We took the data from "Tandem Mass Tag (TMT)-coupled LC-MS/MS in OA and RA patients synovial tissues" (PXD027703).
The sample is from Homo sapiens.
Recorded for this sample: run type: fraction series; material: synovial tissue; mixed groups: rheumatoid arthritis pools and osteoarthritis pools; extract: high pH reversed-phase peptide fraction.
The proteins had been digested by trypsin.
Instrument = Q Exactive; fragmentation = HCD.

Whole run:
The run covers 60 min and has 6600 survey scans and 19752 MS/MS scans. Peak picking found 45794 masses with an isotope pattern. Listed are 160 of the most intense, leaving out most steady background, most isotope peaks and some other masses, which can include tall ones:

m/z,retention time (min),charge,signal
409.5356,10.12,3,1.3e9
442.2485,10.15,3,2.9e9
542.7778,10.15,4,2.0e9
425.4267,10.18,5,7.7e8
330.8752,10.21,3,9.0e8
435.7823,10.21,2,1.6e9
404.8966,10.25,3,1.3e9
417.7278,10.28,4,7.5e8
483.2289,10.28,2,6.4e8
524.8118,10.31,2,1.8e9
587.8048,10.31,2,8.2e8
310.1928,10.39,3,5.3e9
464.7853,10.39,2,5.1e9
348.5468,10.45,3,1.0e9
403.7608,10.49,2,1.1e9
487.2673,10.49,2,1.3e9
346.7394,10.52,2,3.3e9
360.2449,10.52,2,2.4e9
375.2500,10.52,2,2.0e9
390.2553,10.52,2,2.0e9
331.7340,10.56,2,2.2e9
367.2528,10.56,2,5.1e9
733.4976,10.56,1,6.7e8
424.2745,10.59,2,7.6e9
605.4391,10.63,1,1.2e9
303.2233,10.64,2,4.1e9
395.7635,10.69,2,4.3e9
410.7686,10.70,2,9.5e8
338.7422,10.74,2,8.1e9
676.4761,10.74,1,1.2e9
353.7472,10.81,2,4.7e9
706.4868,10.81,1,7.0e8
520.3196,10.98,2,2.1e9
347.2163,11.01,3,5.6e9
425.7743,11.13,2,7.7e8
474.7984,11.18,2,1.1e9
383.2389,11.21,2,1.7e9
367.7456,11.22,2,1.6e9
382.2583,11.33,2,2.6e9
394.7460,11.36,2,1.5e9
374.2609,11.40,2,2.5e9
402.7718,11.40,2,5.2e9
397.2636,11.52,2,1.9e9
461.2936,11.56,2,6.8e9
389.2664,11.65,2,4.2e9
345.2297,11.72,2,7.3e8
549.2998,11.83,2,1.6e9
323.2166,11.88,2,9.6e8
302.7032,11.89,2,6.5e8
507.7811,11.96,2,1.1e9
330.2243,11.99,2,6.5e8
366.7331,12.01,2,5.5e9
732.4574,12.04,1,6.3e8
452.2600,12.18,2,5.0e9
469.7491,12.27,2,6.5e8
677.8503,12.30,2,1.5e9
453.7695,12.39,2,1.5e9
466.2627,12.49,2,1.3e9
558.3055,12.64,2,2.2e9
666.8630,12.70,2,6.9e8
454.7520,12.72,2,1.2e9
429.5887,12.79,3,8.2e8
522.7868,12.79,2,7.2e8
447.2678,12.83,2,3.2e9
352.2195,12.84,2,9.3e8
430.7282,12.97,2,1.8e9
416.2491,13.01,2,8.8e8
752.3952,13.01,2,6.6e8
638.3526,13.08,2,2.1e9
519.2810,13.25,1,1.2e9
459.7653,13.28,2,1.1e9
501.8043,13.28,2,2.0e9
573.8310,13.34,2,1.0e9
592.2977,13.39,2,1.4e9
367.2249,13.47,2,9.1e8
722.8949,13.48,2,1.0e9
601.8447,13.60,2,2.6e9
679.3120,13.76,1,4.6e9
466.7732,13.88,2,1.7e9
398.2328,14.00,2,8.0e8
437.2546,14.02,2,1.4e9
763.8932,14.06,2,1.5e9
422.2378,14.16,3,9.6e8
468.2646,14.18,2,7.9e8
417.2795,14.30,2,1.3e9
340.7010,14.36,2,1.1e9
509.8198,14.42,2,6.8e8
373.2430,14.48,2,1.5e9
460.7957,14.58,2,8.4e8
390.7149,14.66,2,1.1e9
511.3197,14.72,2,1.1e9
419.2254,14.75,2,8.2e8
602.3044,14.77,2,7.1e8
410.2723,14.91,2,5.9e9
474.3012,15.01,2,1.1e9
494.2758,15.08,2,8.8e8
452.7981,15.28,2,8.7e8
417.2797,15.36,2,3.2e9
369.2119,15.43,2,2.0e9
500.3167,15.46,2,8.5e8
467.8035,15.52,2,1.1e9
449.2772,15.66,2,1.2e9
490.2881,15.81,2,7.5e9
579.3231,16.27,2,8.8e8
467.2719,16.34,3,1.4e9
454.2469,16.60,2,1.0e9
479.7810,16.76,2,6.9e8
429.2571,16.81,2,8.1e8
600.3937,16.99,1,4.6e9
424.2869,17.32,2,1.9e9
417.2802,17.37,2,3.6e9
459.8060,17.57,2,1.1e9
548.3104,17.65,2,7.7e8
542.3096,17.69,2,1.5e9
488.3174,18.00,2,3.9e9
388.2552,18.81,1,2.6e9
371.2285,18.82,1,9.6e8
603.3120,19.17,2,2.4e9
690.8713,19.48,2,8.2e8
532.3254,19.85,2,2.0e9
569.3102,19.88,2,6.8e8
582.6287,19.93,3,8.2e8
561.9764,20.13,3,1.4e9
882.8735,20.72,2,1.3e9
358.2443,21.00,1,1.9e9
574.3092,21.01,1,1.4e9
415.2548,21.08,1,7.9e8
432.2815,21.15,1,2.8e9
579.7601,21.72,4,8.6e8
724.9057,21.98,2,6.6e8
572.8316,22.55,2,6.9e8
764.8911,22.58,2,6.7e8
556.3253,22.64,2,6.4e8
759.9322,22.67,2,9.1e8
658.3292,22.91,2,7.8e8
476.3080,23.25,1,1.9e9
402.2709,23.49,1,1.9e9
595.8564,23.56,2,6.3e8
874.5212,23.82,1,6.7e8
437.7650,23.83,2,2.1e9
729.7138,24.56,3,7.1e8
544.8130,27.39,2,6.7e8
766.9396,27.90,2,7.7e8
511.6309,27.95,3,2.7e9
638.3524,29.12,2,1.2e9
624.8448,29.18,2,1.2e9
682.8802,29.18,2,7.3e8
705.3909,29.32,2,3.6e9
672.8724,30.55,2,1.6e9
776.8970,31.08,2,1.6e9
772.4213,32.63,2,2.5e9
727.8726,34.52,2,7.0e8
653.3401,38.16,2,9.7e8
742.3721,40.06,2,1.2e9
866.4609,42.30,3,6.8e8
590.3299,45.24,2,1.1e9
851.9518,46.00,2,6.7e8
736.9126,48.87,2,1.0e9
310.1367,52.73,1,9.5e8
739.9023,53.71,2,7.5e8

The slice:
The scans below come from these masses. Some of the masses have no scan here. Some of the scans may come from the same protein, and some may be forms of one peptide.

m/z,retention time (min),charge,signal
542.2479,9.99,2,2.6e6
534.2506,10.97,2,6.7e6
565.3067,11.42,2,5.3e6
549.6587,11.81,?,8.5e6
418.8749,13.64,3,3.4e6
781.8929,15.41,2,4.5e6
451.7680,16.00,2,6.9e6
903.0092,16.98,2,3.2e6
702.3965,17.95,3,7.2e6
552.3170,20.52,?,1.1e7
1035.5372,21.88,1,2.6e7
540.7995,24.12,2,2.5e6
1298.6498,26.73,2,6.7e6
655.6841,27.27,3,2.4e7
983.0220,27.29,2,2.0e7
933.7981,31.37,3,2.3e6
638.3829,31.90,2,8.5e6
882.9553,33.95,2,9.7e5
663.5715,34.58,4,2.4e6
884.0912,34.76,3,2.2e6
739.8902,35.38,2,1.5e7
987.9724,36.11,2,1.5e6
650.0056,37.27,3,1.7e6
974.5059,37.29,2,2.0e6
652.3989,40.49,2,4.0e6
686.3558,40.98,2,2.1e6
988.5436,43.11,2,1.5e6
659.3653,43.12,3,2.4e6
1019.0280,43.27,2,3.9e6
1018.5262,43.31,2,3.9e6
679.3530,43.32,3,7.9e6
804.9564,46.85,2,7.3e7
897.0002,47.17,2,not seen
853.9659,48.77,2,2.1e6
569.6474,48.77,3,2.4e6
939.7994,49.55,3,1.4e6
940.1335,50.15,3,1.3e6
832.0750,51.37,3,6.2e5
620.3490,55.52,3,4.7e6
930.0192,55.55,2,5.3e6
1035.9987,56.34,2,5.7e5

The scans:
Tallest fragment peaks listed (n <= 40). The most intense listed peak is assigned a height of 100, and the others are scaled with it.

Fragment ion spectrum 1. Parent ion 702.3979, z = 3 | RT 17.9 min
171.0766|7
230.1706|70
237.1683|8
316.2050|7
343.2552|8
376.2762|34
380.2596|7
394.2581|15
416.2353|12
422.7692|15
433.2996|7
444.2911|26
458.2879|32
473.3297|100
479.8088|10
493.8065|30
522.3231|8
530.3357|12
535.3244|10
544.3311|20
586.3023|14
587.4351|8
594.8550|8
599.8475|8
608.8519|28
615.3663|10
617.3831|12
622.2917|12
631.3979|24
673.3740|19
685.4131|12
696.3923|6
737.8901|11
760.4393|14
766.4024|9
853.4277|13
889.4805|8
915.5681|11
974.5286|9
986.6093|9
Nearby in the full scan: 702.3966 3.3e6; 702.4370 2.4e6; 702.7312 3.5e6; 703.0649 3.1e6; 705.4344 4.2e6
Ranking:
- [TMT6plex]-K[TMT6plex]AEGAATEEEGTPK[TMT6plex] [very strong]
Source protein: Brain acid soluble protein 1 (BASP1, P80723)
Ions assigned: y2 473.3297; tag ion 230.1706; y1 376.2762; b5++ 458.2879; b6++ 493.8065; b8++ 608.8519; y4 631.3979; b7++ 544.3311; b9++ 673.3740; b3++ 394.2581; b4++ 422.7692; y5 760.4393; b10++ 737.8901; b5 915.5681; b7-H2O++ 535.3244; b11++ 766.4024; b6 986.6093; b8-H2O++ 599.8475; y6 889.4805; y2++ 237.1683; b1 587.4351; y4++ 316.2050; parent-H2O+++ 696.3923

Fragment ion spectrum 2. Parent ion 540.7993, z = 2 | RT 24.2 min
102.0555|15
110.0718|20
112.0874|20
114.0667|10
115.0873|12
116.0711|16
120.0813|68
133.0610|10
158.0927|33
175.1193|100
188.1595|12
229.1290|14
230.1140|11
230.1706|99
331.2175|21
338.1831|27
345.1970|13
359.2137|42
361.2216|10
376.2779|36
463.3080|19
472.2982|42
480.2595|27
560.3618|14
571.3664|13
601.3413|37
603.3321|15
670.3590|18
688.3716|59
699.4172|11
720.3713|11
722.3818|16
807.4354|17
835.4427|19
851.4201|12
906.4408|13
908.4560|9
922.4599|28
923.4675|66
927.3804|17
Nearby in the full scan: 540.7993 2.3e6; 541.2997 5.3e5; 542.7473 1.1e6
Ranking:
- [TMT6plex]-EIESFAR [very strong]
Source protein: Glutathione peroxidase 7 (GPX7, Q96SL4)
Ions assigned: y1 175.1193; tag ion 230.1706; imm(F) 120.0813; b4 688.3716; b1 359.2137; b2 472.2982; b3 601.3413; y1-NH3 158.0927; y4 480.2595; a1 331.2175; imm(R-NH3) 112.0874; b5 835.4427; b4-H2O 670.3590; y6 722.3818; imm(E) 102.0555; y2-NH3 229.1290

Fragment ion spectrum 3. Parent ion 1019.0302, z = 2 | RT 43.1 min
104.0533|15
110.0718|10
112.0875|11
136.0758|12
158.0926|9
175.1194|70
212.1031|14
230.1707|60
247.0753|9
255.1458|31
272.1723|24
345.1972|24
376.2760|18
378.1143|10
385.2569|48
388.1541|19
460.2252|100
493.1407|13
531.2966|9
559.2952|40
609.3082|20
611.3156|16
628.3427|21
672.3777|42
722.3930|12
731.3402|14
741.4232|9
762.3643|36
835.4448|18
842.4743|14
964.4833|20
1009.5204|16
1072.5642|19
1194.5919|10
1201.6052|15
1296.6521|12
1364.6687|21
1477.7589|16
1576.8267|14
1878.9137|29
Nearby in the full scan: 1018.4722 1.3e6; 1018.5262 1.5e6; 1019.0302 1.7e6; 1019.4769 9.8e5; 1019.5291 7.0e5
Ranking:
- [TMT6plex]-DDVLYETETLPNLER isolated at M+1 [very strong]
Source protein: Myomesin-2 (MYOM2, P54296)
Ions assigned: b2 460.2252; y1 175.1194; tag ion 230.1707; b4 672.3777; b3 559.2952; b1 345.1972; y11 1364.6687; y5 628.3427; b6 964.4833; y9 1072.5642; b5 835.4448; parent-H2O++ 1009.5204; y5-NH3 611.3156; y12 1477.7589; y10 1201.6052; y7 842.4743; int(PN) 212.1031; y13 1576.8267; imm(Y) 136.0758; imm(R-NH3) 112.0875; y6 741.4232; y1-NH3 158.0926

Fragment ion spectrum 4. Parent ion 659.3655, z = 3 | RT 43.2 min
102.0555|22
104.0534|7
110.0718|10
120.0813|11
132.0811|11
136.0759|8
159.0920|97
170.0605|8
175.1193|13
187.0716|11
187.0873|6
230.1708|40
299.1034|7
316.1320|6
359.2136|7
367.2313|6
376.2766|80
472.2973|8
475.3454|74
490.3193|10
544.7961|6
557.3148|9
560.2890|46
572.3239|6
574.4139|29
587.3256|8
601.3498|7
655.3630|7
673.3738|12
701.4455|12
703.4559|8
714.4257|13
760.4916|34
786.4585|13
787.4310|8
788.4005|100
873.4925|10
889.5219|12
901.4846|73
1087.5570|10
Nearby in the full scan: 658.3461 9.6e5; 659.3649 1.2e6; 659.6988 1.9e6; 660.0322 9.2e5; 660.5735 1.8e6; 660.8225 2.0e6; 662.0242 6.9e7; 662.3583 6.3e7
Ranking:
- [TMT6plex]-SQDVELWEGEVVK[TMT6plex] [very strong]
Source protein: LIM domain and actin-binding protein 1 (LIMA1, Q9UHB6)
Ions assigned: b5 788.4005; imm(W) 159.0920; y1 376.2766; y2 475.3454; b6 901.4846; b3 560.2890; tag ion 230.1708; y3 574.4139; imm(E) 102.0555; y6 889.5219; int(EG) 187.0716; b7 1087.5570; a6 873.4925; y4 703.4559; int(WE) 316.1320

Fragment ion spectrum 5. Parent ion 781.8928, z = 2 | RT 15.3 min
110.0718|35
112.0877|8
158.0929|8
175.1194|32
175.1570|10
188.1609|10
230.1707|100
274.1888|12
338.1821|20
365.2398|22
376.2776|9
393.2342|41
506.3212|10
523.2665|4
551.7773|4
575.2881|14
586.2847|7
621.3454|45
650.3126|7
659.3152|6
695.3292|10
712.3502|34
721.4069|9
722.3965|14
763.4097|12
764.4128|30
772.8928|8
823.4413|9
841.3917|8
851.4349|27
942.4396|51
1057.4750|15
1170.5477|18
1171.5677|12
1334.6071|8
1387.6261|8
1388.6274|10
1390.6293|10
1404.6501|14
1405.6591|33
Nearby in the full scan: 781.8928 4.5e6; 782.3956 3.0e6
Ranking:
- [TMT6plex]-YIDTEHGGSQAR [very strong]
Source protein: Protein transport protein Sec23A (SEC23A, Q15436)
Ions assigned: tag ion 230.1707; y9 942.4396; b3 621.3454; b1 393.2342; imm(H) 110.0718; y7 712.3502; y1 175.1194; b5 851.4349; a1 365.2398; y11 1170.5477; y10 1057.4750; y6 575.2881; b4 722.3965; b9-H2O 1171.5677; b2 506.3212; y7-NH3 695.3292; a5 823.4413; y8 841.3917; parent-H2O++ 772.8928; imm(R-NH3) 112.0877; y1-NH3 158.0929; b10-H2O++ 650.3126; b9-H2O++ 586.2847; b10++ 659.3152; b8++ 551.7773; b7++ 523.2665

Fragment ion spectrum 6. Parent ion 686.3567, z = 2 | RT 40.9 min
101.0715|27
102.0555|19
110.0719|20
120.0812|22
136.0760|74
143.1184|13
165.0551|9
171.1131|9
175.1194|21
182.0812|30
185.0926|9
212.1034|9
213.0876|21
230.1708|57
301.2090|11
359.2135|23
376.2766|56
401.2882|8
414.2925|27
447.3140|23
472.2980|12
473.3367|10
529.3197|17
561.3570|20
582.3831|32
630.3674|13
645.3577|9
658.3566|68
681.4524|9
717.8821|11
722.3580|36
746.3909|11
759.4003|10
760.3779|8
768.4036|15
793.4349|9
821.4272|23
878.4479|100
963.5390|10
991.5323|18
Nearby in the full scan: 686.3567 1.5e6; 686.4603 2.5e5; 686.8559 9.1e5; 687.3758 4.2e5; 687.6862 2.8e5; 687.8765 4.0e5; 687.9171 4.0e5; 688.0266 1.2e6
Ranking:
- [TMT6plex]-ELGEYGLQAY [very strong]
Source protein: Aldehyde dehydrogenase, mitochondrial (ALDH2, P05091)
Ions assigned: b6 878.4479; imm(Y) 136.0760; b4 658.3566; tag ion 230.1708; y1 182.0812; imm(Q) 101.0715; b1 359.2135; b5 821.4272; imm(E) 102.0555; b7 991.5323; b3 529.3197; a4 630.3674; b2 472.2980; a7 963.5390; a5 793.4349

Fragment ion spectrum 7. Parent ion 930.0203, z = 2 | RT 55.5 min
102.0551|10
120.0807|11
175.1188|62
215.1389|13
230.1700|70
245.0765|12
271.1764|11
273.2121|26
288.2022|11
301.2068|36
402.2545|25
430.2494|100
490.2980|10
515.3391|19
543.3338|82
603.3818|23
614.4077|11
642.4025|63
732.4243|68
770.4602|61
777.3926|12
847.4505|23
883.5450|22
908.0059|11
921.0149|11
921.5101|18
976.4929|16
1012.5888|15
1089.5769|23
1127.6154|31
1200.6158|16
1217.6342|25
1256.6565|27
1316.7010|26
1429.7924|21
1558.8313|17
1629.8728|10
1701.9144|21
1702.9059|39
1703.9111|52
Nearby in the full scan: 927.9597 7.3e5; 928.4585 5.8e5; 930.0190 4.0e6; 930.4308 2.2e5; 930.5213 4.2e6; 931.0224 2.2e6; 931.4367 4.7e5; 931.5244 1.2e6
Ranking:
- [TMT6plex]-AELVQLEDEITTLR [very strong]
Source protein: Tumor protein D53 (TPD52L1, Q16890)
Ions assigned: b2 430.2494; b3 543.3338; tag ion 230.1700; y6 732.4243; b4 642.4025; y1 175.1188; b5 770.4602; b1 301.2068; b8 1127.6154; b9 1256.6565; y11 1316.7010; a1 273.2121; y10 1217.6342; a2 402.2545; y5 603.3818; y9 1089.5769; y7 847.4505; b6 883.5450; y12 1429.7924; a3 515.3391; parent-NH3++ 921.5101; y13 1558.8313; y10-NH3 1200.6158; y8 976.4929; b7 1012.5888; int(IT) 215.1389; int(ED) 245.0765; y2-NH3 271.1764; y2 288.2022; parent-H2O++ 921.0149; a4 614.4077; y4 490.2980; imm(E) 102.0551

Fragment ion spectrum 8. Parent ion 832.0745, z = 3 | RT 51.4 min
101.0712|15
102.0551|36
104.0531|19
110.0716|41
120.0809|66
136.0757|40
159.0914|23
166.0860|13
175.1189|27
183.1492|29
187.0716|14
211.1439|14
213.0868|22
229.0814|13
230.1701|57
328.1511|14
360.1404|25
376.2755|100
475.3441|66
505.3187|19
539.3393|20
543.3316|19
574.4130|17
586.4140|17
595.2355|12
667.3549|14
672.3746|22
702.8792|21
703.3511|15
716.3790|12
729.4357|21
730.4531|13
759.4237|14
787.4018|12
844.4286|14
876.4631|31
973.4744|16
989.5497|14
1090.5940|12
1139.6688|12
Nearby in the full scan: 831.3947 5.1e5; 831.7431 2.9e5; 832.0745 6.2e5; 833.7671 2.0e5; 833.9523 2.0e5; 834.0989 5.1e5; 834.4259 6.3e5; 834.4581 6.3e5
Ranking:
- [TMT6plex]-DVVEN[Deamidated]GETADQTLSLM[Oxidation]EQLR [moderate]
Source protein: Glutamine--tRNA ligase (QARS1, P47897), if the peptide is right
Ions assigned: tag ion 230.1701; imm(E) 102.0551; y1 175.1189; b4 672.3746; imm(M) 104.0531; b3 543.3316; b7 973.4744; imm(Q) 101.0712; b6 844.4286; b5 787.4018

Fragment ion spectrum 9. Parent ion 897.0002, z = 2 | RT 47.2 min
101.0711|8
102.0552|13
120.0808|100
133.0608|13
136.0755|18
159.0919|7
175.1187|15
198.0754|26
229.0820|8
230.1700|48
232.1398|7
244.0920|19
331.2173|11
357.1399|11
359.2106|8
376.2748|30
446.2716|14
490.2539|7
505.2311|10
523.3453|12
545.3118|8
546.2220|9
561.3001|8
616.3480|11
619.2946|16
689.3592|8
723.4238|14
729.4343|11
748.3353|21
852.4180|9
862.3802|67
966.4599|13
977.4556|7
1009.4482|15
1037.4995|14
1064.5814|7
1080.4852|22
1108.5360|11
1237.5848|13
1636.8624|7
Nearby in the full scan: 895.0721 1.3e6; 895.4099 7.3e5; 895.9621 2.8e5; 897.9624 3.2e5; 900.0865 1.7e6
Ranking:
- [TMT6plex]-SVEAILEESTEK[TMT6plex] [strong]
Source protein: Ubiquitin carboxyl-terminal hydrolase 47 (USP47, Q96K76)
Ions assigned: tag ion 230.1700; y1 376.2748; imm(E) 102.0552; b4 616.3480; b5 729.4343; b3 545.3118; y10++ 689.3592

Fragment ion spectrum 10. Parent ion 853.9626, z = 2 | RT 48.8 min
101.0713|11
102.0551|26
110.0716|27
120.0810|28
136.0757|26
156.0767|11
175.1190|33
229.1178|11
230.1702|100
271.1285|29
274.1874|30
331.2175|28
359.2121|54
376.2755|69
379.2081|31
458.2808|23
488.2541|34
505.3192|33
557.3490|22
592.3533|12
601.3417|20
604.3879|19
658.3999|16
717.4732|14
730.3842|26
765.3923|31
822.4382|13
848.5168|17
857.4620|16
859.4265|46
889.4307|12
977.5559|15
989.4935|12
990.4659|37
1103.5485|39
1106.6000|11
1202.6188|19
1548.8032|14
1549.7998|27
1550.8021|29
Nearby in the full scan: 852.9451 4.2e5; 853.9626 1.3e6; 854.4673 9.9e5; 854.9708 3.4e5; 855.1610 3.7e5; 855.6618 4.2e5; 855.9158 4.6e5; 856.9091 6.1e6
Ranking:
- [TMT6plex]-EELEEMLVEK[TMT6plex] [strong]
Source protein: Small ribosomal subunit protein uS9m (MRPS9, P82933)
Ions assigned: tag ion 230.1702; y1 376.2755; b1 359.2121; b5 859.4265; b7 1103.5485; b6 990.4659; b2 488.2541; y2 505.3192; a1 331.2175; imm(E) 102.0551; b4 730.3842; b3 601.3417; y3 604.3879; b8 1202.6188; y5 848.5168; y6 977.5559; y4 717.4732; y7 1106.6000; int(VE) 229.1178

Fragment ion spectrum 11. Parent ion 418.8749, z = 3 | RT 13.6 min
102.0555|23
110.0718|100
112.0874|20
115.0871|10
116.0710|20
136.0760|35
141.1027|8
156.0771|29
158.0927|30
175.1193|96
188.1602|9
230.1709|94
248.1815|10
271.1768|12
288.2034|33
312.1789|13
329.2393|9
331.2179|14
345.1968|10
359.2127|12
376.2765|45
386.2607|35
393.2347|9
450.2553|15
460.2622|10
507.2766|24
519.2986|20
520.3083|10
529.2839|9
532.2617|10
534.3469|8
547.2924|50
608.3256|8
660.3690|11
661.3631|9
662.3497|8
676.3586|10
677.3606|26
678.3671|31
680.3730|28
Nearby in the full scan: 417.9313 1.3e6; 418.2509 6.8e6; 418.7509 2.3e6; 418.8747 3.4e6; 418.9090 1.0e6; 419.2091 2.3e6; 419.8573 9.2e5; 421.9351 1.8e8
Ranking:
- [TMT6plex]-YGGESGYHR [very strong]
Source protein: Choline transporter-like protein 2 (SLC44A2, Q8IWA5)
Ions assigned: imm(H) 110.0718; y1 175.1193; tag ion 230.1709; imm(Y) 136.0760; y1-NH3 158.0927; b3 507.2766; imm(E) 102.0555; imm(R-NH3) 112.0874; b2 450.2553; y2 312.1789; y4 532.2617; b1 393.2347

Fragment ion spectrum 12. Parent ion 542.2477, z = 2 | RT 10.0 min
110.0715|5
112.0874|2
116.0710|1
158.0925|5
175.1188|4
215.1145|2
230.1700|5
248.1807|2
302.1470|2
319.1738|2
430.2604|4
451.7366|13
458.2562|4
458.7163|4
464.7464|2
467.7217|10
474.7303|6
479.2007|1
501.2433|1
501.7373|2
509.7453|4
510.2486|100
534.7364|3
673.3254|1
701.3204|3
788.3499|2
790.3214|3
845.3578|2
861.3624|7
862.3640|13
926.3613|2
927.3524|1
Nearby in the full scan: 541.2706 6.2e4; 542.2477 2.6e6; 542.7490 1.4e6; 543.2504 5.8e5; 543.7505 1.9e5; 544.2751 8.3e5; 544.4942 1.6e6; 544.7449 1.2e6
Ranking:
- [TMT6plex]-GGNM[Oxidation]C[Carbamidomethyl]SGR [strong]
Source protein: Scavenger receptor cysteine-rich type 1 protein M130 (CD163, Q86VB7)
Ions assigned: parent-CH4SO++ 510.2486; y1-NH3 158.0925; tag ion 230.1700; y1 175.1188; a3 430.2604; b3 458.2562; b5-CH4SO 701.3204; imm(R-NH3) 112.0874; y3-NH3 302.1470; y3 319.1738; y2-NH3 215.1145; y4 479.2007

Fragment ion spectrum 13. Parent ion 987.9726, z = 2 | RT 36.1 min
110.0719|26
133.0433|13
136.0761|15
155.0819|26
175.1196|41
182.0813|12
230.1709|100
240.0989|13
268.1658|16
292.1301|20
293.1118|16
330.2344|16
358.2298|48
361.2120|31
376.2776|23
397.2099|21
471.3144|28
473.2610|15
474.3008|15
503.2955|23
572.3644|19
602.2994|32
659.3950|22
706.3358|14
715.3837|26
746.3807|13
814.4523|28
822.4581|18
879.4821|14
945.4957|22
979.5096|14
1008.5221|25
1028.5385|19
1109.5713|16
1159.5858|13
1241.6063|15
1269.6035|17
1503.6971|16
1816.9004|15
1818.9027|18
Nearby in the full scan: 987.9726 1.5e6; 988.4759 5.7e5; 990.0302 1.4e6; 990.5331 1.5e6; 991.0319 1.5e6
Ranking:
- [TMT6plex]-QITSYGETC[Carbamidomethyl]PGLEQY [very strong]
Source protein: T-complex protein 1 subunit theta (CCT8, P50990)
Ions assigned: tag ion 230.1709; b1 358.2298; b2 471.3144; b7 1008.5221; b4 659.3950; int(PGLE) 397.2099; y2-H2O 292.1301; b3 572.3644; b5 822.4581; b9 1269.6035; int(PGL) 268.1658; b8 1109.5713; y2-NH3 293.1118; a1 330.2344; imm(Y) 136.0761; a9 1241.6063; b6 879.4821; imm(C(cam)) 133.0433; y1 182.0813

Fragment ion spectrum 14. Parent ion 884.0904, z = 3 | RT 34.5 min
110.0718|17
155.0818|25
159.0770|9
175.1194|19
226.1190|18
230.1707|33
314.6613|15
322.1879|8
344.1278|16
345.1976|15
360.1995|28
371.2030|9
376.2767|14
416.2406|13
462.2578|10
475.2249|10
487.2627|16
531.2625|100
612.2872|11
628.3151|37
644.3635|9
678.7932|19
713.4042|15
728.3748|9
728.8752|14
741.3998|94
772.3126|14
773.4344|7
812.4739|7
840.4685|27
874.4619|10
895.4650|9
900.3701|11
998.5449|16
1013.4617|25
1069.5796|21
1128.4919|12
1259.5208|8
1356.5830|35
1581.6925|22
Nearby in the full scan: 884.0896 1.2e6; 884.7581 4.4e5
Ranking:
- [TMT6plex]-DADPLVTGAPGAPMDLQC[Carbamidomethyl]HDANR [very strong]
Source protein: Myomesin-2 (MYOM2, P54296)
Ions assigned: b3 531.2625; b5 741.3998; b4 628.3151; y11 1356.5830; tag ion 230.1707; y3 360.1995; b6 840.4685; int(PG) 155.0818; y8 1013.4617; y14 1581.6925; b9 1069.5796; y11++ 678.7932; y1 175.1194; int(GAP) 226.1190; imm(H) 110.0718; int(PMD) 344.1278; b8 998.5449; a5 713.4042; b1 345.1976; y6 772.3126; y9 1128.4919; y7 900.3701; y5 612.2872; y4 475.2249; int(TG) 159.0770; y10 1259.5208; a6 812.4739

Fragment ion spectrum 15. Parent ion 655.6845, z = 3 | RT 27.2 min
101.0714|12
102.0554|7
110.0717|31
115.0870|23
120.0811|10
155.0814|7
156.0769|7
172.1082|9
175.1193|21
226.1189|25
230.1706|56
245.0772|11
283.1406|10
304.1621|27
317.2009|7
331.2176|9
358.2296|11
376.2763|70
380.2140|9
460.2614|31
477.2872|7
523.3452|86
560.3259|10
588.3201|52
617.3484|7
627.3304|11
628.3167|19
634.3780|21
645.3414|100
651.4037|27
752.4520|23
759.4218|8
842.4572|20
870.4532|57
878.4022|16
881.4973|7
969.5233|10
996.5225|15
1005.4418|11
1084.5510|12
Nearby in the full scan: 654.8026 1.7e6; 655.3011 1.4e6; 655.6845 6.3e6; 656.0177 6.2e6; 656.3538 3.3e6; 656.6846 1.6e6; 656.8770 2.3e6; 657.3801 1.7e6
Ranking:
- [TMT6plex]-TEQGPQVDETQFK[TMT6plex] [very strong]
Source protein: Aldehyde dehydrogenase, mitochondrial (ALDH2, P05091)
Ions assigned: b4 645.3414; y2 523.3452; y1 376.2763; b6 870.4532; tag ion 230.1706; b3 588.3201; b2 460.2614; y3 651.4037; int(PQ) 226.1189; y4 752.4520; y3-NH3 634.3780; a6 842.4572; b4-NH3 628.3167; y6 996.5225; b8 1084.5510; imm(Q) 101.0714; b4-H2O 627.3304; int(DE) 245.0772; a3 560.3259; int(QGP) 283.1406; b7 969.5233; imm(F) 120.0811; b1 331.2176; int(GP) 155.0814; imm(E) 102.0554; y5 881.4973; a4 617.3484

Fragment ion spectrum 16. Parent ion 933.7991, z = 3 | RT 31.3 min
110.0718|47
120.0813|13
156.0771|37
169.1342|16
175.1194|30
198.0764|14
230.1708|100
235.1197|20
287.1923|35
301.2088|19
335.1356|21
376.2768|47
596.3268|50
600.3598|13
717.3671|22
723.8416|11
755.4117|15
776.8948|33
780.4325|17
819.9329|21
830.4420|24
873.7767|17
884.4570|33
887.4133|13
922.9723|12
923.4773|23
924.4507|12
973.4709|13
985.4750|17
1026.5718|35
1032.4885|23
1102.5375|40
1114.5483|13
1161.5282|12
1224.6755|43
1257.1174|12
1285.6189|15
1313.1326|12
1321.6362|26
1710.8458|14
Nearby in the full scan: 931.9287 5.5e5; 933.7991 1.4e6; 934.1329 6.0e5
Ranking:
- [TMT6plex]-GPPDFSSDEEREPTPVLGSGAAAAGR [strong]
Source protein: Lamina-associated polypeptide 2, isoform alpha (TMPO, P42166)
Ions assigned: tag ion 230.1708; b4 596.3268; y14 1224.6755; y22++ 1102.5375; y12 1026.5718; b1 287.1923; y18++ 884.4570; y1 175.1194; b8 1032.4885; y9 717.3671; y17++ 819.9329; b16++ 985.4750; y16++ 755.4117; b14++ 887.4133; imm(F) 120.0813; b25++ 1313.1326; b9 1161.5282; b11++ 723.8416

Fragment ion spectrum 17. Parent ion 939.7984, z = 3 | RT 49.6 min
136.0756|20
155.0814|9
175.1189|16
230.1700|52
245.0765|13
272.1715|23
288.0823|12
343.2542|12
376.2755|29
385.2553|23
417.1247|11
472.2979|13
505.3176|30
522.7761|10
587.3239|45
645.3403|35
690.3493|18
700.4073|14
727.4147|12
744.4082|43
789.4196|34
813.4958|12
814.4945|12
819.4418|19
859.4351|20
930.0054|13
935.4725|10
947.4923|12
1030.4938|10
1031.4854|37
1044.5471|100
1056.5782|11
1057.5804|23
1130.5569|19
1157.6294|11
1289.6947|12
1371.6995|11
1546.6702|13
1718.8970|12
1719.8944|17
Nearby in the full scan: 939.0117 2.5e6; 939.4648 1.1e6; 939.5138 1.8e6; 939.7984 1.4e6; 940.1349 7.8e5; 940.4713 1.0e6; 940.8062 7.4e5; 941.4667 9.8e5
Ranking:
- [TMT6plex]-TGAGEVN[Deamidated]GDVGDEDLLPGYLNDIPR isolated at M+1 [strong]
Source protein: Kelch-like protein 41 (KLHL41, O60662)
Ions assigned: y9 1044.5471; tag ion 230.1700; b6 744.4082; b9 1031.4854; b5 645.3403; y3 385.2553; y2 272.1715; imm(Y) 136.0756; b7 859.4351; b10 1130.5569; y1 175.1189; int(DE) 245.0765; b14 1546.6702; y8 947.4923; int(N[Deamidated]GD) 288.0823; y6 727.4147; int(GDED) 417.1247; y10 1157.6294; y9++ 522.7761; int(PG) 155.0814

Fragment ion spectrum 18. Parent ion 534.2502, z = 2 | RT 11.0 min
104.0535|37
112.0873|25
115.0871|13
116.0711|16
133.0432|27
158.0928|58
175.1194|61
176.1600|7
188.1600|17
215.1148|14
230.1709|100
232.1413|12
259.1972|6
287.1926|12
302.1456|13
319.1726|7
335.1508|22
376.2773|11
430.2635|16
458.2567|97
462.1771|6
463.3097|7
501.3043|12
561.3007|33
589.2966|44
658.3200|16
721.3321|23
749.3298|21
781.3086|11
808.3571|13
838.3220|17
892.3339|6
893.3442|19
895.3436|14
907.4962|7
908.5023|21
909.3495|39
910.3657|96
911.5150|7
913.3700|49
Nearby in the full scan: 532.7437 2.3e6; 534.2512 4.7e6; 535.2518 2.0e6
Compared with scan 12, this peptide measures about 16.00 Da lighter. Recurring here: scan 12's b3, y1 and y3.
Ranking:
- [TMT6plex]-GGNMC[Carbamidomethyl]SGR [very strong]
Source protein: Scavenger receptor cysteine-rich type 1 protein M130 (CD163, Q86VB7)
Ions assigned: tag ion 230.1709; b3 458.2567; y1 175.1194; y1-NH3 158.0928; b4 589.2966; imm(M) 104.0535; a4 561.3007; imm(C(cam)) 133.0432; imm(R-NH3) 112.0873; a5 721.3321; b5 749.3298; a3 430.2635; y2-NH3 215.1148; y3-NH3 302.1456; b1 287.1926; y2 232.1413; y7 781.3086; y3 319.1726; a1 259.1972; y4-NH3 462.1771

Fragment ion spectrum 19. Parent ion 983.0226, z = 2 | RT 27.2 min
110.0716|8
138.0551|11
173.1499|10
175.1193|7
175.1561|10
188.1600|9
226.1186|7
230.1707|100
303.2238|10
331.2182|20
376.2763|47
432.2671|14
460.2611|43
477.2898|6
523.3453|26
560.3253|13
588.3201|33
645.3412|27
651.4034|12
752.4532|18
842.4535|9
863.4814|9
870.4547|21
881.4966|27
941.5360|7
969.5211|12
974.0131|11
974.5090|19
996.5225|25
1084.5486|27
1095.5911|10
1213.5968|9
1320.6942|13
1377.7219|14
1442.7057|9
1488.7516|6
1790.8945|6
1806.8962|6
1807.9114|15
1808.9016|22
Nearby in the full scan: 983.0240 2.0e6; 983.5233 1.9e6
Same neutral mass as scan 15, in a different charge state and at about the same time. Shared peaks include that scan's b7, b8, y1, y2, y3, y4, y5 and y6.
Ranking:
- [TMT6plex]-TEQGPQVDETQFK[TMT6plex] [very strong]
Source protein: Aldehyde dehydrogenase, mitochondrial (ALDH2, P05091)
Ions assigned: tag ion 230.1707; y1 376.2763; b2 460.2611; b3 588.3201; b8 1084.5486; b4 645.3412; y5 881.4966; y2 523.3453; y6 996.5225; b6 870.4547; b1 331.2182; parent-NH3++ 974.5090; y4 752.4532; y10 1377.7219; a2 432.2671; y9 1320.6942; a3 560.3253; b7 969.5211; y3 651.4034; parent-H2O++ 974.0131; a1 303.2238; y7 1095.5911; a6 842.4535; b9 1213.5968; y5-H2O 863.4814; b11 1442.7057; int(PQ) 226.1186; y11-NH3 1488.7516

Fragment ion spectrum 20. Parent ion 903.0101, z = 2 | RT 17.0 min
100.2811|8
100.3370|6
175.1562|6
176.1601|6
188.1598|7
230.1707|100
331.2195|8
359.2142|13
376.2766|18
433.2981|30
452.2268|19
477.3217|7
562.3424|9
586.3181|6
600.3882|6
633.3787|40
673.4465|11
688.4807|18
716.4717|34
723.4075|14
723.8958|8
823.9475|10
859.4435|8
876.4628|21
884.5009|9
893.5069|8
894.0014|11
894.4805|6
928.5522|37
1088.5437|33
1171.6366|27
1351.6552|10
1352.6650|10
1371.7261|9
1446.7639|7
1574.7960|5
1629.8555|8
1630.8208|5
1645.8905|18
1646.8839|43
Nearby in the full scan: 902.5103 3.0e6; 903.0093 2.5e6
Ranking:
- [TMT6plex]-EK[TMT6plex]PDQDAEGK[TMT6plex] isolated at M+1 [very strong]
Source protein: Brain acid soluble protein 1 (BASP1, P80723)
Ions assigned: tag ion 230.1707; y4 633.3787; b4 928.5522; b2 716.4717; y8 1088.5437; y2 433.2981; b6 1171.6366; y6 876.4628; y1 376.2766; a2 688.4807; y9++ 723.4075; b1 359.2142; parent-NH3++ 894.0014; y3 562.3424; b8 1371.7261; a1 331.2195; y6-NH3 859.4435; parent-H2O++ 893.5069; b6++ 586.3181

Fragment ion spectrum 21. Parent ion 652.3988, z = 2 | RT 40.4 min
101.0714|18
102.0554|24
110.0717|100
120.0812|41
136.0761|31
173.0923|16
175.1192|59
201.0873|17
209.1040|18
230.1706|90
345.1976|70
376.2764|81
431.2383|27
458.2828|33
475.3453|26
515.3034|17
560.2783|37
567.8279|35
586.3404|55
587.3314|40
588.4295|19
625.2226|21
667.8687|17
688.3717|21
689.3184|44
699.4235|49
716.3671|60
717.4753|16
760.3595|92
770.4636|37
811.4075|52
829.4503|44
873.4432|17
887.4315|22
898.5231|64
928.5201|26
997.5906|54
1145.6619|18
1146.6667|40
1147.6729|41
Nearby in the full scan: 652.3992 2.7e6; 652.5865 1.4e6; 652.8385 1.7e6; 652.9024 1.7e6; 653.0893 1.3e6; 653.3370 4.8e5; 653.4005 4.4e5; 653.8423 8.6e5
Ranking:
- [TMT6plex]-DLEELVK[TMT6plex] [moderate]
- [TMT6plex]-DIEEIVK[TMT6plex] [very weak]
- [TMT6plex]-DLEEIVK[TMT6plex] [very weak]
Source protein: Carboxypeptidase N subunit 2 (CPN2, P22792) (or a close relative)
Ions assigned, assuming the first: tag ion 230.1706; y1 376.2764; b1 345.1976; b4 716.3671; b5 829.4503; b2 458.2828; b6 928.5201; y2 475.3453; imm(E) 102.0554; a4 688.3717; y3 588.4295; y4 717.4753

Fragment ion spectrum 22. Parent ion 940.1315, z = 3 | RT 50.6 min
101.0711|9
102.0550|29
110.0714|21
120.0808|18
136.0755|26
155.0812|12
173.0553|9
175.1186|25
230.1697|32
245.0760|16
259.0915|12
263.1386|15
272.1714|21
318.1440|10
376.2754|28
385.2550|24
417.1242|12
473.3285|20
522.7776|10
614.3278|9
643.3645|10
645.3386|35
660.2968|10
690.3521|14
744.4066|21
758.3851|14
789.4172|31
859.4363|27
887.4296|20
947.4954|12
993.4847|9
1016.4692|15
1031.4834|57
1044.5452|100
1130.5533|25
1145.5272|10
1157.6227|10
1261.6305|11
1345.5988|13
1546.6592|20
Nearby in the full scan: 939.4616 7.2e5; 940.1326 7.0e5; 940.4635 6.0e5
Ranking:
- [TMT6plex]-TGAGEVN[Deamidated]GDVGDEDLLPGYLNDIPR isolated at M+2 [strong]
Source protein: Kelch-like protein 41 (KLHL41, O60662)
Ions assigned: y9 1044.5452; b9 1031.4834; b5 645.3386; tag ion 230.1697; imm(E) 102.0550; b7 859.4363; imm(Y) 136.0755; y1 175.1186; b10 1130.5533; y3 385.2550; b6 744.4066; y2 272.1714; b14 1546.6592; int(DE) 245.0760; y8 947.4954; int(GDED) 417.1242; int(PG) 155.0812; int(PGYLND) 660.2968; y9++ 522.7776; y10 1157.6227; int(PGY) 318.1440; y5 614.3278; int(N[Deamidated]G) 173.0553

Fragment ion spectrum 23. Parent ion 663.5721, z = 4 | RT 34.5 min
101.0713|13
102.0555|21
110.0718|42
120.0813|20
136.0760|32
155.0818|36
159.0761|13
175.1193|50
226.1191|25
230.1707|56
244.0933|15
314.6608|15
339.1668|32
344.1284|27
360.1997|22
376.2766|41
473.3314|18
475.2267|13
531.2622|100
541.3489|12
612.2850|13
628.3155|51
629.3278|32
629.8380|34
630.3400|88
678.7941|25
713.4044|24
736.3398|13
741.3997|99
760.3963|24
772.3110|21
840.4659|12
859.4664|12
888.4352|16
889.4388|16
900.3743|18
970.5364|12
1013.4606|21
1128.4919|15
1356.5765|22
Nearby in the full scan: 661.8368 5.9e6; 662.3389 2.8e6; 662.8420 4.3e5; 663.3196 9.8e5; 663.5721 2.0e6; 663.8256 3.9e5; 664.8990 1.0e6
Ranking:
- [TMT6plex]-DADPLVTGAPGAPMDLQC[Carbamidomethyl]HDANR isolated at M+1 [very strong]
Source protein: Myomesin-2 (MYOM2, P54296)
Ions assigned: b3 531.2622; b5 741.3997; tag ion 230.1707; b4 628.3155; y1 175.1193; imm(H) 110.0718; int(PG) 155.0818; int(PMD) 344.1284; int(GAP) 226.1191; y11++ 678.7941; a5 713.4044; y3 360.1997; y11 1356.5765; y6 772.3110; y8 1013.4606; y7 900.3743; y9 1128.4919; int(TG) 159.0761; y5 612.2850; imm(Q) 101.0713; y4 475.2267; b6 840.4659

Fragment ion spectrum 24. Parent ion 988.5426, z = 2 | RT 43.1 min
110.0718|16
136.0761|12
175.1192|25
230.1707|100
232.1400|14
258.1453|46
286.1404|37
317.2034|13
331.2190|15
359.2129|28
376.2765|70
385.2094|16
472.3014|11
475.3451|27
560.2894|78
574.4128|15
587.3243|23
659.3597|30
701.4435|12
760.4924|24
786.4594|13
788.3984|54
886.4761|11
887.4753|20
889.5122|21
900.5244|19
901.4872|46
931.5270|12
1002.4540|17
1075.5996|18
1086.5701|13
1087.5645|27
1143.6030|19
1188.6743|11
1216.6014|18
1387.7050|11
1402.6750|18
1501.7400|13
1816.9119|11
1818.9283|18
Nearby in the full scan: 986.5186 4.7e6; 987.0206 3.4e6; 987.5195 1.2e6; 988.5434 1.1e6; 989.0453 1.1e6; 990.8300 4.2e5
Same neutral mass as scan 4, in a different charge state and at about the same time. Shared peaks include that scan's b3, b5, b6, b7, y1, y2, y3 and y6.
Ranking:
- [TMT6plex]-SQDVELWEGEVVK[TMT6plex] [very strong]
Source protein: LIM domain and actin-binding protein 1 (LIMA1, Q9UHB6)
Ions assigned: tag ion 230.1707; b3 560.2894; y1 376.2765; b5 788.3984; b6 901.4872; int(GEV) 286.1404; b4 659.3597; b7 1087.5645; y2 475.3451; y6 889.5122; b8 1216.6014; y7 1075.5996; b10 1402.6750; int(GEVV) 385.2094; y3 574.4128; b11 1501.7400; b1 317.2034; y8 1188.6743

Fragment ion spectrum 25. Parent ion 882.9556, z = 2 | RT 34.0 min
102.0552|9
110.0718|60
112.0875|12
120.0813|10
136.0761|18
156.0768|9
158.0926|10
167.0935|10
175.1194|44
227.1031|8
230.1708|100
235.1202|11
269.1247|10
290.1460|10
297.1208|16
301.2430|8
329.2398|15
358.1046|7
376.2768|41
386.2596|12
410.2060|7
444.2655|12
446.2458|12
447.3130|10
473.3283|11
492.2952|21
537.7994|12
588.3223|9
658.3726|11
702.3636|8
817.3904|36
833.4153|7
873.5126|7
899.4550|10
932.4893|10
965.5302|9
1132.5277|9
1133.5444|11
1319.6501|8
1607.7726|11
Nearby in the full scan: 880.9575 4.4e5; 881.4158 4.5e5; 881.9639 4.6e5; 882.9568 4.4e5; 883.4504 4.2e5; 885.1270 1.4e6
Ranking:
- [TMT6plex]-TDNTGTLPEDVAFR [strong]
Source protein: Acyl-coenzyme A diphosphatase NUDT19 (NUDT19, A8MXV4)
Ions assigned: tag ion 230.1708; y1 175.1194; y4 492.2952; b2 446.2458; imm(R-NH3) 112.0875; y1-NH3 158.0926; b7 932.4893; imm(F) 120.0813; imm(E) 102.0552; y12 1319.6501; y7 833.4153

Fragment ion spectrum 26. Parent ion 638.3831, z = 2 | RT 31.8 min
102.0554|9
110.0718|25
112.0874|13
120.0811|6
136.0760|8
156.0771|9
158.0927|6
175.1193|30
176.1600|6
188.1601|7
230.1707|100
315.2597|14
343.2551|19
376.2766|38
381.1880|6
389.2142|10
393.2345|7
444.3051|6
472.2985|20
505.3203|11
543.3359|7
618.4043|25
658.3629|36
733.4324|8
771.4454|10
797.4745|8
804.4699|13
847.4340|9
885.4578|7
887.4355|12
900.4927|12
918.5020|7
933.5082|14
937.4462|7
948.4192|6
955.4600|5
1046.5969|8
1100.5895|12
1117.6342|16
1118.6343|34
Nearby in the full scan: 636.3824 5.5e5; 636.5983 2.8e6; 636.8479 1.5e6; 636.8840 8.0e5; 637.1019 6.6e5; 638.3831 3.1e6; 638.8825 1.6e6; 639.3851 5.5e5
Ranking:
- [TMT6plex]-LEADLEK[TMT6plex] [strong]
Source protein: Glutamine--tRNA ligase (QARS1, P47897) (or a close relative)
Ions assigned: tag ion 230.1707; y1 376.2766; b4 658.3629; y3 618.4043; b2 472.2985; b1 343.2551; a1 315.2597; y6 933.5082; y5 804.4699; b6 900.4927; y2 505.3203; b5 771.4454; imm(E) 102.0554; y4 733.4324; b3 543.3359; a2 444.3051

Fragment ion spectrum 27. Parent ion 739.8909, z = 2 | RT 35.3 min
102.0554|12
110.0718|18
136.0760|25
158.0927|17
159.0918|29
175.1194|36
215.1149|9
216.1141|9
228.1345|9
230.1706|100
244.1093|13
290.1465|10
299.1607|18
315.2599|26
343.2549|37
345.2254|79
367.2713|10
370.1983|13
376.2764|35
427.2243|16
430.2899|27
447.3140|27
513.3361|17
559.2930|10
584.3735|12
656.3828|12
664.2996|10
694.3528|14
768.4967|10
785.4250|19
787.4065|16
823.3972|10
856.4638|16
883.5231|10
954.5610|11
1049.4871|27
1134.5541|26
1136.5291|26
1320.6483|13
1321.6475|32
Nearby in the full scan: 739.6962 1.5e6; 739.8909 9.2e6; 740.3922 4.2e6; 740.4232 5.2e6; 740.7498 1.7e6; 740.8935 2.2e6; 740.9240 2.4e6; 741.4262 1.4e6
Ranking:
- [TMT6plex]-LSPEEAYDLGR [very strong]
Source protein: Proteasome subunit beta type-8 (PSMB8, P28062)
Ions assigned: tag ion 230.1706; y3 345.2254; b1 343.2549; y1 175.1194; y9 1049.4871; b2 430.2899; a1 315.2599; y10 1136.5291; b8 1134.5541; imm(Y) 136.0760; b5 785.4250; y1-NH3 158.0927; b6 856.4638; y6 694.3528; b4 656.3828; imm(E) 102.0554; y7 823.3972; y2-NH3 215.1149

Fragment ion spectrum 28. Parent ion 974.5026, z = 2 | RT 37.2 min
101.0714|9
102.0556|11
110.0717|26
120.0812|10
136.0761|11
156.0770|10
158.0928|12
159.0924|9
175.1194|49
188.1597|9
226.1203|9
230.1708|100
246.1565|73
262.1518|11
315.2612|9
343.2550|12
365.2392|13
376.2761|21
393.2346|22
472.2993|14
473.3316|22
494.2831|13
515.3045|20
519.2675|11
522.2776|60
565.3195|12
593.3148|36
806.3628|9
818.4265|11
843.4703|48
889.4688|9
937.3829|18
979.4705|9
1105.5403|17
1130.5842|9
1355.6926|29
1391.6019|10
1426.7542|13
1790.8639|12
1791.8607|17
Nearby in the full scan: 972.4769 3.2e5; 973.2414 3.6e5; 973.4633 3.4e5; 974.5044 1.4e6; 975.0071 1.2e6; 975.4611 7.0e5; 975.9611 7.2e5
Ranking:
- [TMT6plex]-YEAPQATDGLAGALDAR [very strong]
Source protein: Target of Myb1 membrane trafficking protein (TOM1, O60784)
Ions assigned: tag ion 230.1708; y2 246.1565; b2 522.2776; y1 175.1194; y9 843.4703; b3 593.3148; y14 1355.6926; b1 393.2346; b8 1105.5403; a2 494.2831; a1 365.2392; y1-NH3 158.0928; a3 565.3195; imm(Y) 136.0761; imm(E) 102.0556; b5 818.4265; imm(Q) 101.0714; int(PQ) 226.1203; y12 1130.5842; b6 889.4688

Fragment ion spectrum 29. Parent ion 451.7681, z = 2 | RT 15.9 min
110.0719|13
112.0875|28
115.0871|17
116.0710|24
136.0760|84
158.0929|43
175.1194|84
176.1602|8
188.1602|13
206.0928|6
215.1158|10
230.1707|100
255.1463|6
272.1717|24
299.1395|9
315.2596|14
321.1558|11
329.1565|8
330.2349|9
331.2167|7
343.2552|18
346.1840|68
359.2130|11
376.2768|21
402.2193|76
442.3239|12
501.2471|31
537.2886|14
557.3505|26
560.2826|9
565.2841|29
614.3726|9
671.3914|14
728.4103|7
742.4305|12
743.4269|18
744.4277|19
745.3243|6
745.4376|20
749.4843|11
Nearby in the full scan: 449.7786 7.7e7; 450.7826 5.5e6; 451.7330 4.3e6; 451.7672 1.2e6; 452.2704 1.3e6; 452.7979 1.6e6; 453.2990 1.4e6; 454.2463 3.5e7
Ranking:
- [TMT6plex]-LVN[Deamidated]GGGR [very strong]
Source protein: Scavenger receptor cysteine-rich type 1 protein M130 (CD163, Q86VB7)
Ions assigned: tag ion 230.1707; y1 175.1194; y4 346.1840; y1-NH3 158.0929; imm(R-NH3) 112.0875; b3 557.3505; b1 343.2552; a1 315.2596; b5 671.3914; b2 442.3239; y2-NH3 215.1158; y6 560.2826; b4 614.3726; y4-NH3 329.1565; b6 728.4103

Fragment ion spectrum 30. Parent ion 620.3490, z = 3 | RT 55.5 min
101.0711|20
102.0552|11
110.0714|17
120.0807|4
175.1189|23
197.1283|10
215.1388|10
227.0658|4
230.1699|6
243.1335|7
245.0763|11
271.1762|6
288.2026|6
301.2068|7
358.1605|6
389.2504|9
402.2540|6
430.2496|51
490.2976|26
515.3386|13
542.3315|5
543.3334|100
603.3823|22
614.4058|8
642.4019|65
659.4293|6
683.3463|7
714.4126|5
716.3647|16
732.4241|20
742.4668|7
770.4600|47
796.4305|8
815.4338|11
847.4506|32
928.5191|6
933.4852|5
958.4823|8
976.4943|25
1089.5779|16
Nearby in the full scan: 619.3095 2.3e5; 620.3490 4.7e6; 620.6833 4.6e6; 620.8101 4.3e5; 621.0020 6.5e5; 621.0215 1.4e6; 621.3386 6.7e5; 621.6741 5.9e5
Same neutral mass as scan 7, at another charge and at about the same time. Shared peaks include scan 7's y1, y2, y4, y5, y6, y7, y8 and y9.
Ranking:
- [TMT6plex]-AELVQLEDEITTLR [very strong]
Source protein: Tumor protein D53 (TPD52L1, Q16890)
Ions assigned: b3 543.3334; b4 642.4019; b2 430.2496; b5 770.4600; y7 847.4506; y4 490.2976; y8 976.4943; y1 175.1189; y5 603.3823; y6 732.4241; imm(Q) 101.0711; y9 1089.5779; a3 515.3386; imm(E) 102.0552; int(ED) 245.0763; int(IT) 215.1388; int(IT-H2O) 197.1283; y3 389.2504; a4 614.4058; y8-H2O 958.4823; b1 301.2068; int(EL) 243.1335; a5 742.4668; y2 288.2026; a2 402.2540; tag ion 230.1699; y2-NH3 271.1762; int(LED) 358.1605; y6-H2O 714.4126; int(ED-H2O) 227.0658
Looks chimeric with: [TMT6plex]-DELEVIHLIEEHR/3 at m/z 621.00, with y5 683.3463; b4 716.3647; y6 796.4305; b5 815.4338; b6 928.5191; y7 933.4852

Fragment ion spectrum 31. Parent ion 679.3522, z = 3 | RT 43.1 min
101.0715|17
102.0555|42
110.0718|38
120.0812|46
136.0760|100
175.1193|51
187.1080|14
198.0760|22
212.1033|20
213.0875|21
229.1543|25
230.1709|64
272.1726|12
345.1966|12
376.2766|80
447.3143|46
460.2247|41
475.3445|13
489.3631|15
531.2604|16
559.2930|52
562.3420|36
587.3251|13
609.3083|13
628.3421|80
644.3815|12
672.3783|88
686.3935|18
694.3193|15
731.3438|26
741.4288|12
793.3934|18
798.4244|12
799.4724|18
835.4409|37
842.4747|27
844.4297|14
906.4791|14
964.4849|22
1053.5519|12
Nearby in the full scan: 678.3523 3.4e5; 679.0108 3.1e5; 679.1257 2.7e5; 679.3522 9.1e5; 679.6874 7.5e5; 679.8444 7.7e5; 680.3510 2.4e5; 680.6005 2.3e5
Ranking:
- [TMT6plex]-DDVLYETETLPNLER [very strong]
Source protein: Myomesin-2 (MYOM2, P54296)
Ions assigned: imm(Y) 136.0760; b4 672.3783; y5 628.3421; tag ion 230.1709; b3 559.2930; y1 175.1193; imm(E) 102.0555; b2 460.2247; b5 835.4409; y7 842.4747; b6 964.4849; int(PN) 212.1033; y6 741.4288; a4 644.3815; b1 345.1966

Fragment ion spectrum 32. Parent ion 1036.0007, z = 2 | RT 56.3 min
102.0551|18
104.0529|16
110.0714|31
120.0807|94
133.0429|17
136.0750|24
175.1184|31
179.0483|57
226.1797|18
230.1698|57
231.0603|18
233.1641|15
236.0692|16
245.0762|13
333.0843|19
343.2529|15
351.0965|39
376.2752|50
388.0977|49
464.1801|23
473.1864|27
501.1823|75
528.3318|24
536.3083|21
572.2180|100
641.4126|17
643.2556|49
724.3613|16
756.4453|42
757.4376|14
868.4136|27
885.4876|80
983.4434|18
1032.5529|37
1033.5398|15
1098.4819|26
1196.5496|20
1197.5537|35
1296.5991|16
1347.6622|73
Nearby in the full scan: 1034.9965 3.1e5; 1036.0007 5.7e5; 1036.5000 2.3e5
Ranking: no peptide assigned

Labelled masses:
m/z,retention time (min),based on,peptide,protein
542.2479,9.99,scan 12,[TMT6plex]-GGNM[Oxidation]C[Carbamidomethyl]SGR,CD163
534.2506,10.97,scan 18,[TMT6plex]-GGNMC[Carbamidomethyl]SGR,CD163
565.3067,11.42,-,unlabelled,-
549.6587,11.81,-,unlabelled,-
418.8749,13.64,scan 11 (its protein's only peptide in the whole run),[TMT6plex]-YGGESGYHR,SLC44A2 (rests on one peptide)
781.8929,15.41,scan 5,[TMT6plex]-YIDTEHGGSQAR,SEC23A
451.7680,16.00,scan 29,[TMT6plex]-LVN[Deamidated]GGGR,CD163
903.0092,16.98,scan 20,[TMT6plex]-EK[TMT6plex]PDQDAEGK[TMT6plex] isolated at M+1,BASP1
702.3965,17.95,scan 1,[TMT6plex]-K[TMT6plex]AEGAATEEEGTPK[TMT6plex],BASP1
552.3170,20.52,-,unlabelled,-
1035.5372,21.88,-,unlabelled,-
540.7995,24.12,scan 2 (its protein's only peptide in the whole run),[TMT6plex]-EIESFAR,GPX7 (rests on one peptide)
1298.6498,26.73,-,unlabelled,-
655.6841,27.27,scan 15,[TMT6plex]-TEQGPQVDETQFK[TMT6plex],ALDH2
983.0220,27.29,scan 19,[TMT6plex]-TEQGPQVDETQFK[TMT6plex],ALDH2
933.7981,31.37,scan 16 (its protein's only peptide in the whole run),[TMT6plex]-GPPDFSSDEEREPTPVLGSGAAAAGR,TMPO (rests on one peptide)
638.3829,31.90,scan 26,[TMT6plex]-LEADLEK[TMT6plex],QARS1 (or a close relative)
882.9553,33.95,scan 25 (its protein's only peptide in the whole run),[TMT6plex]-TDNTGTLPEDVAFR,NUDT19 (rests on one peptide)
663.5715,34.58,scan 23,[TMT6plex]-DADPLVTGAPGAPMDLQC[Carbamidomethyl]HDANR isolated at M+1,MYOM2
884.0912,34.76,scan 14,[TMT6plex]-DADPLVTGAPGAPMDLQC[Carbamidomethyl]HDANR,MYOM2
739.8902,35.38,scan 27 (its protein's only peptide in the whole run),[TMT6plex]-LSPEEAYDLGR,PSMB8 (rests on one peptide)
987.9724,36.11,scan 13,[TMT6plex]-QITSYGETC[Carbamidomethyl]PGLEQY,CCT8
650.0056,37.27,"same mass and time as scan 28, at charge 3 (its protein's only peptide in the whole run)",[TMT6plex]-YEAPQATDGLAGALDAR,TOM1 (rests on one peptide)
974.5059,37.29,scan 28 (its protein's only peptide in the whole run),[TMT6plex]-YEAPQATDGLAGALDAR,TOM1 (rests on one peptide)
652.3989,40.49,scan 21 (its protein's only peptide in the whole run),[TMT6plex]-DLEELVK[TMT6plex] (I or L uncertain),CPN2 (or a close relative) (rests on one peptide)
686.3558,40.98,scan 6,[TMT6plex]-ELGEYGLQAY,ALDH2
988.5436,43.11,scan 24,[TMT6plex]-SQDVELWEGEVVK[TMT6plex],LIMA1
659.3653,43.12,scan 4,[TMT6plex]-SQDVELWEGEVVK[TMT6plex],LIMA1
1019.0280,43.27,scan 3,[TMT6plex]-DDVLYETETLPNLER isolated at M+1,MYOM2
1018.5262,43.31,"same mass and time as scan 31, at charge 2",[TMT6plex]-DDVLYETETLPNLER,MYOM2
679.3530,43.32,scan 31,[TMT6plex]-DDVLYETETLPNLER,MYOM2
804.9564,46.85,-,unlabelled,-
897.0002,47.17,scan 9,[TMT6plex]-SVEAILEESTEK[TMT6plex],USP47
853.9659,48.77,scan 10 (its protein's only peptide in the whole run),[TMT6plex]-EELEEMLVEK[TMT6plex],MRPS9 (rests on one peptide)
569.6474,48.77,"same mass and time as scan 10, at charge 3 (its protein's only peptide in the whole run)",[TMT6plex]-EELEEMLVEK[TMT6plex],MRPS9 (rests on one peptide)
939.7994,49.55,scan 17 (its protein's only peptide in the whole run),[TMT6plex]-TGAGEVN[Deamidated]GDVGDEDLLPGYLNDIPR isolated at M+1,KLHL41 (rests on one peptide)
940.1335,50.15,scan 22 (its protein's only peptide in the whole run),[TMT6plex]-TGAGEVN[Deamidated]GDVGDEDLLPGYLNDIPR isolated at M+2,KLHL41 (rests on one peptide)
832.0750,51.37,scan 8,[TMT6plex]-DVVEN[Deamidated]GETADQTLSLM[Oxidation]EQLR (uncertain),"QARS1, if the peptide is right"
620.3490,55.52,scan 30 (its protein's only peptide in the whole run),[TMT6plex]-AELVQLEDEITTLR,TPD52L1 (rests on one peptide)
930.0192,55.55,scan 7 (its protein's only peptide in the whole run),[TMT6plex]-AELVQLEDEITTLR,TPD52L1 (rests on one peptide)
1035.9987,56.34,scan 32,unlabelled,-

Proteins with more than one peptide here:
- Scans 1 and 20: 2 peptides of Brain acid soluble protein 1 (BASP1, P80723). These scans cover residues 25-38 and 56-65 of its 227 residues.
- Scans 3, 14, 23 and 31: 2 peptides of Myomesin-2 (MYOM2, P54296). These scans cover residues 374-396 and 1166-1180 of its 1465 residues.
- Scans 6, 15 and 19: 2 peptides of Aldehyde dehydrogenase, mitochondrial (ALDH2, P05091). These scans cover residues 356-368 and 493-502 of its 517 residues.
- Scans 12, 18 and 29: 2 peptides of Scavenger receptor cysteine-rich type 1 protein M130 (CD163, Q86VB7). These scans cover residues 164-171 and 721-727 of its 1156 residues.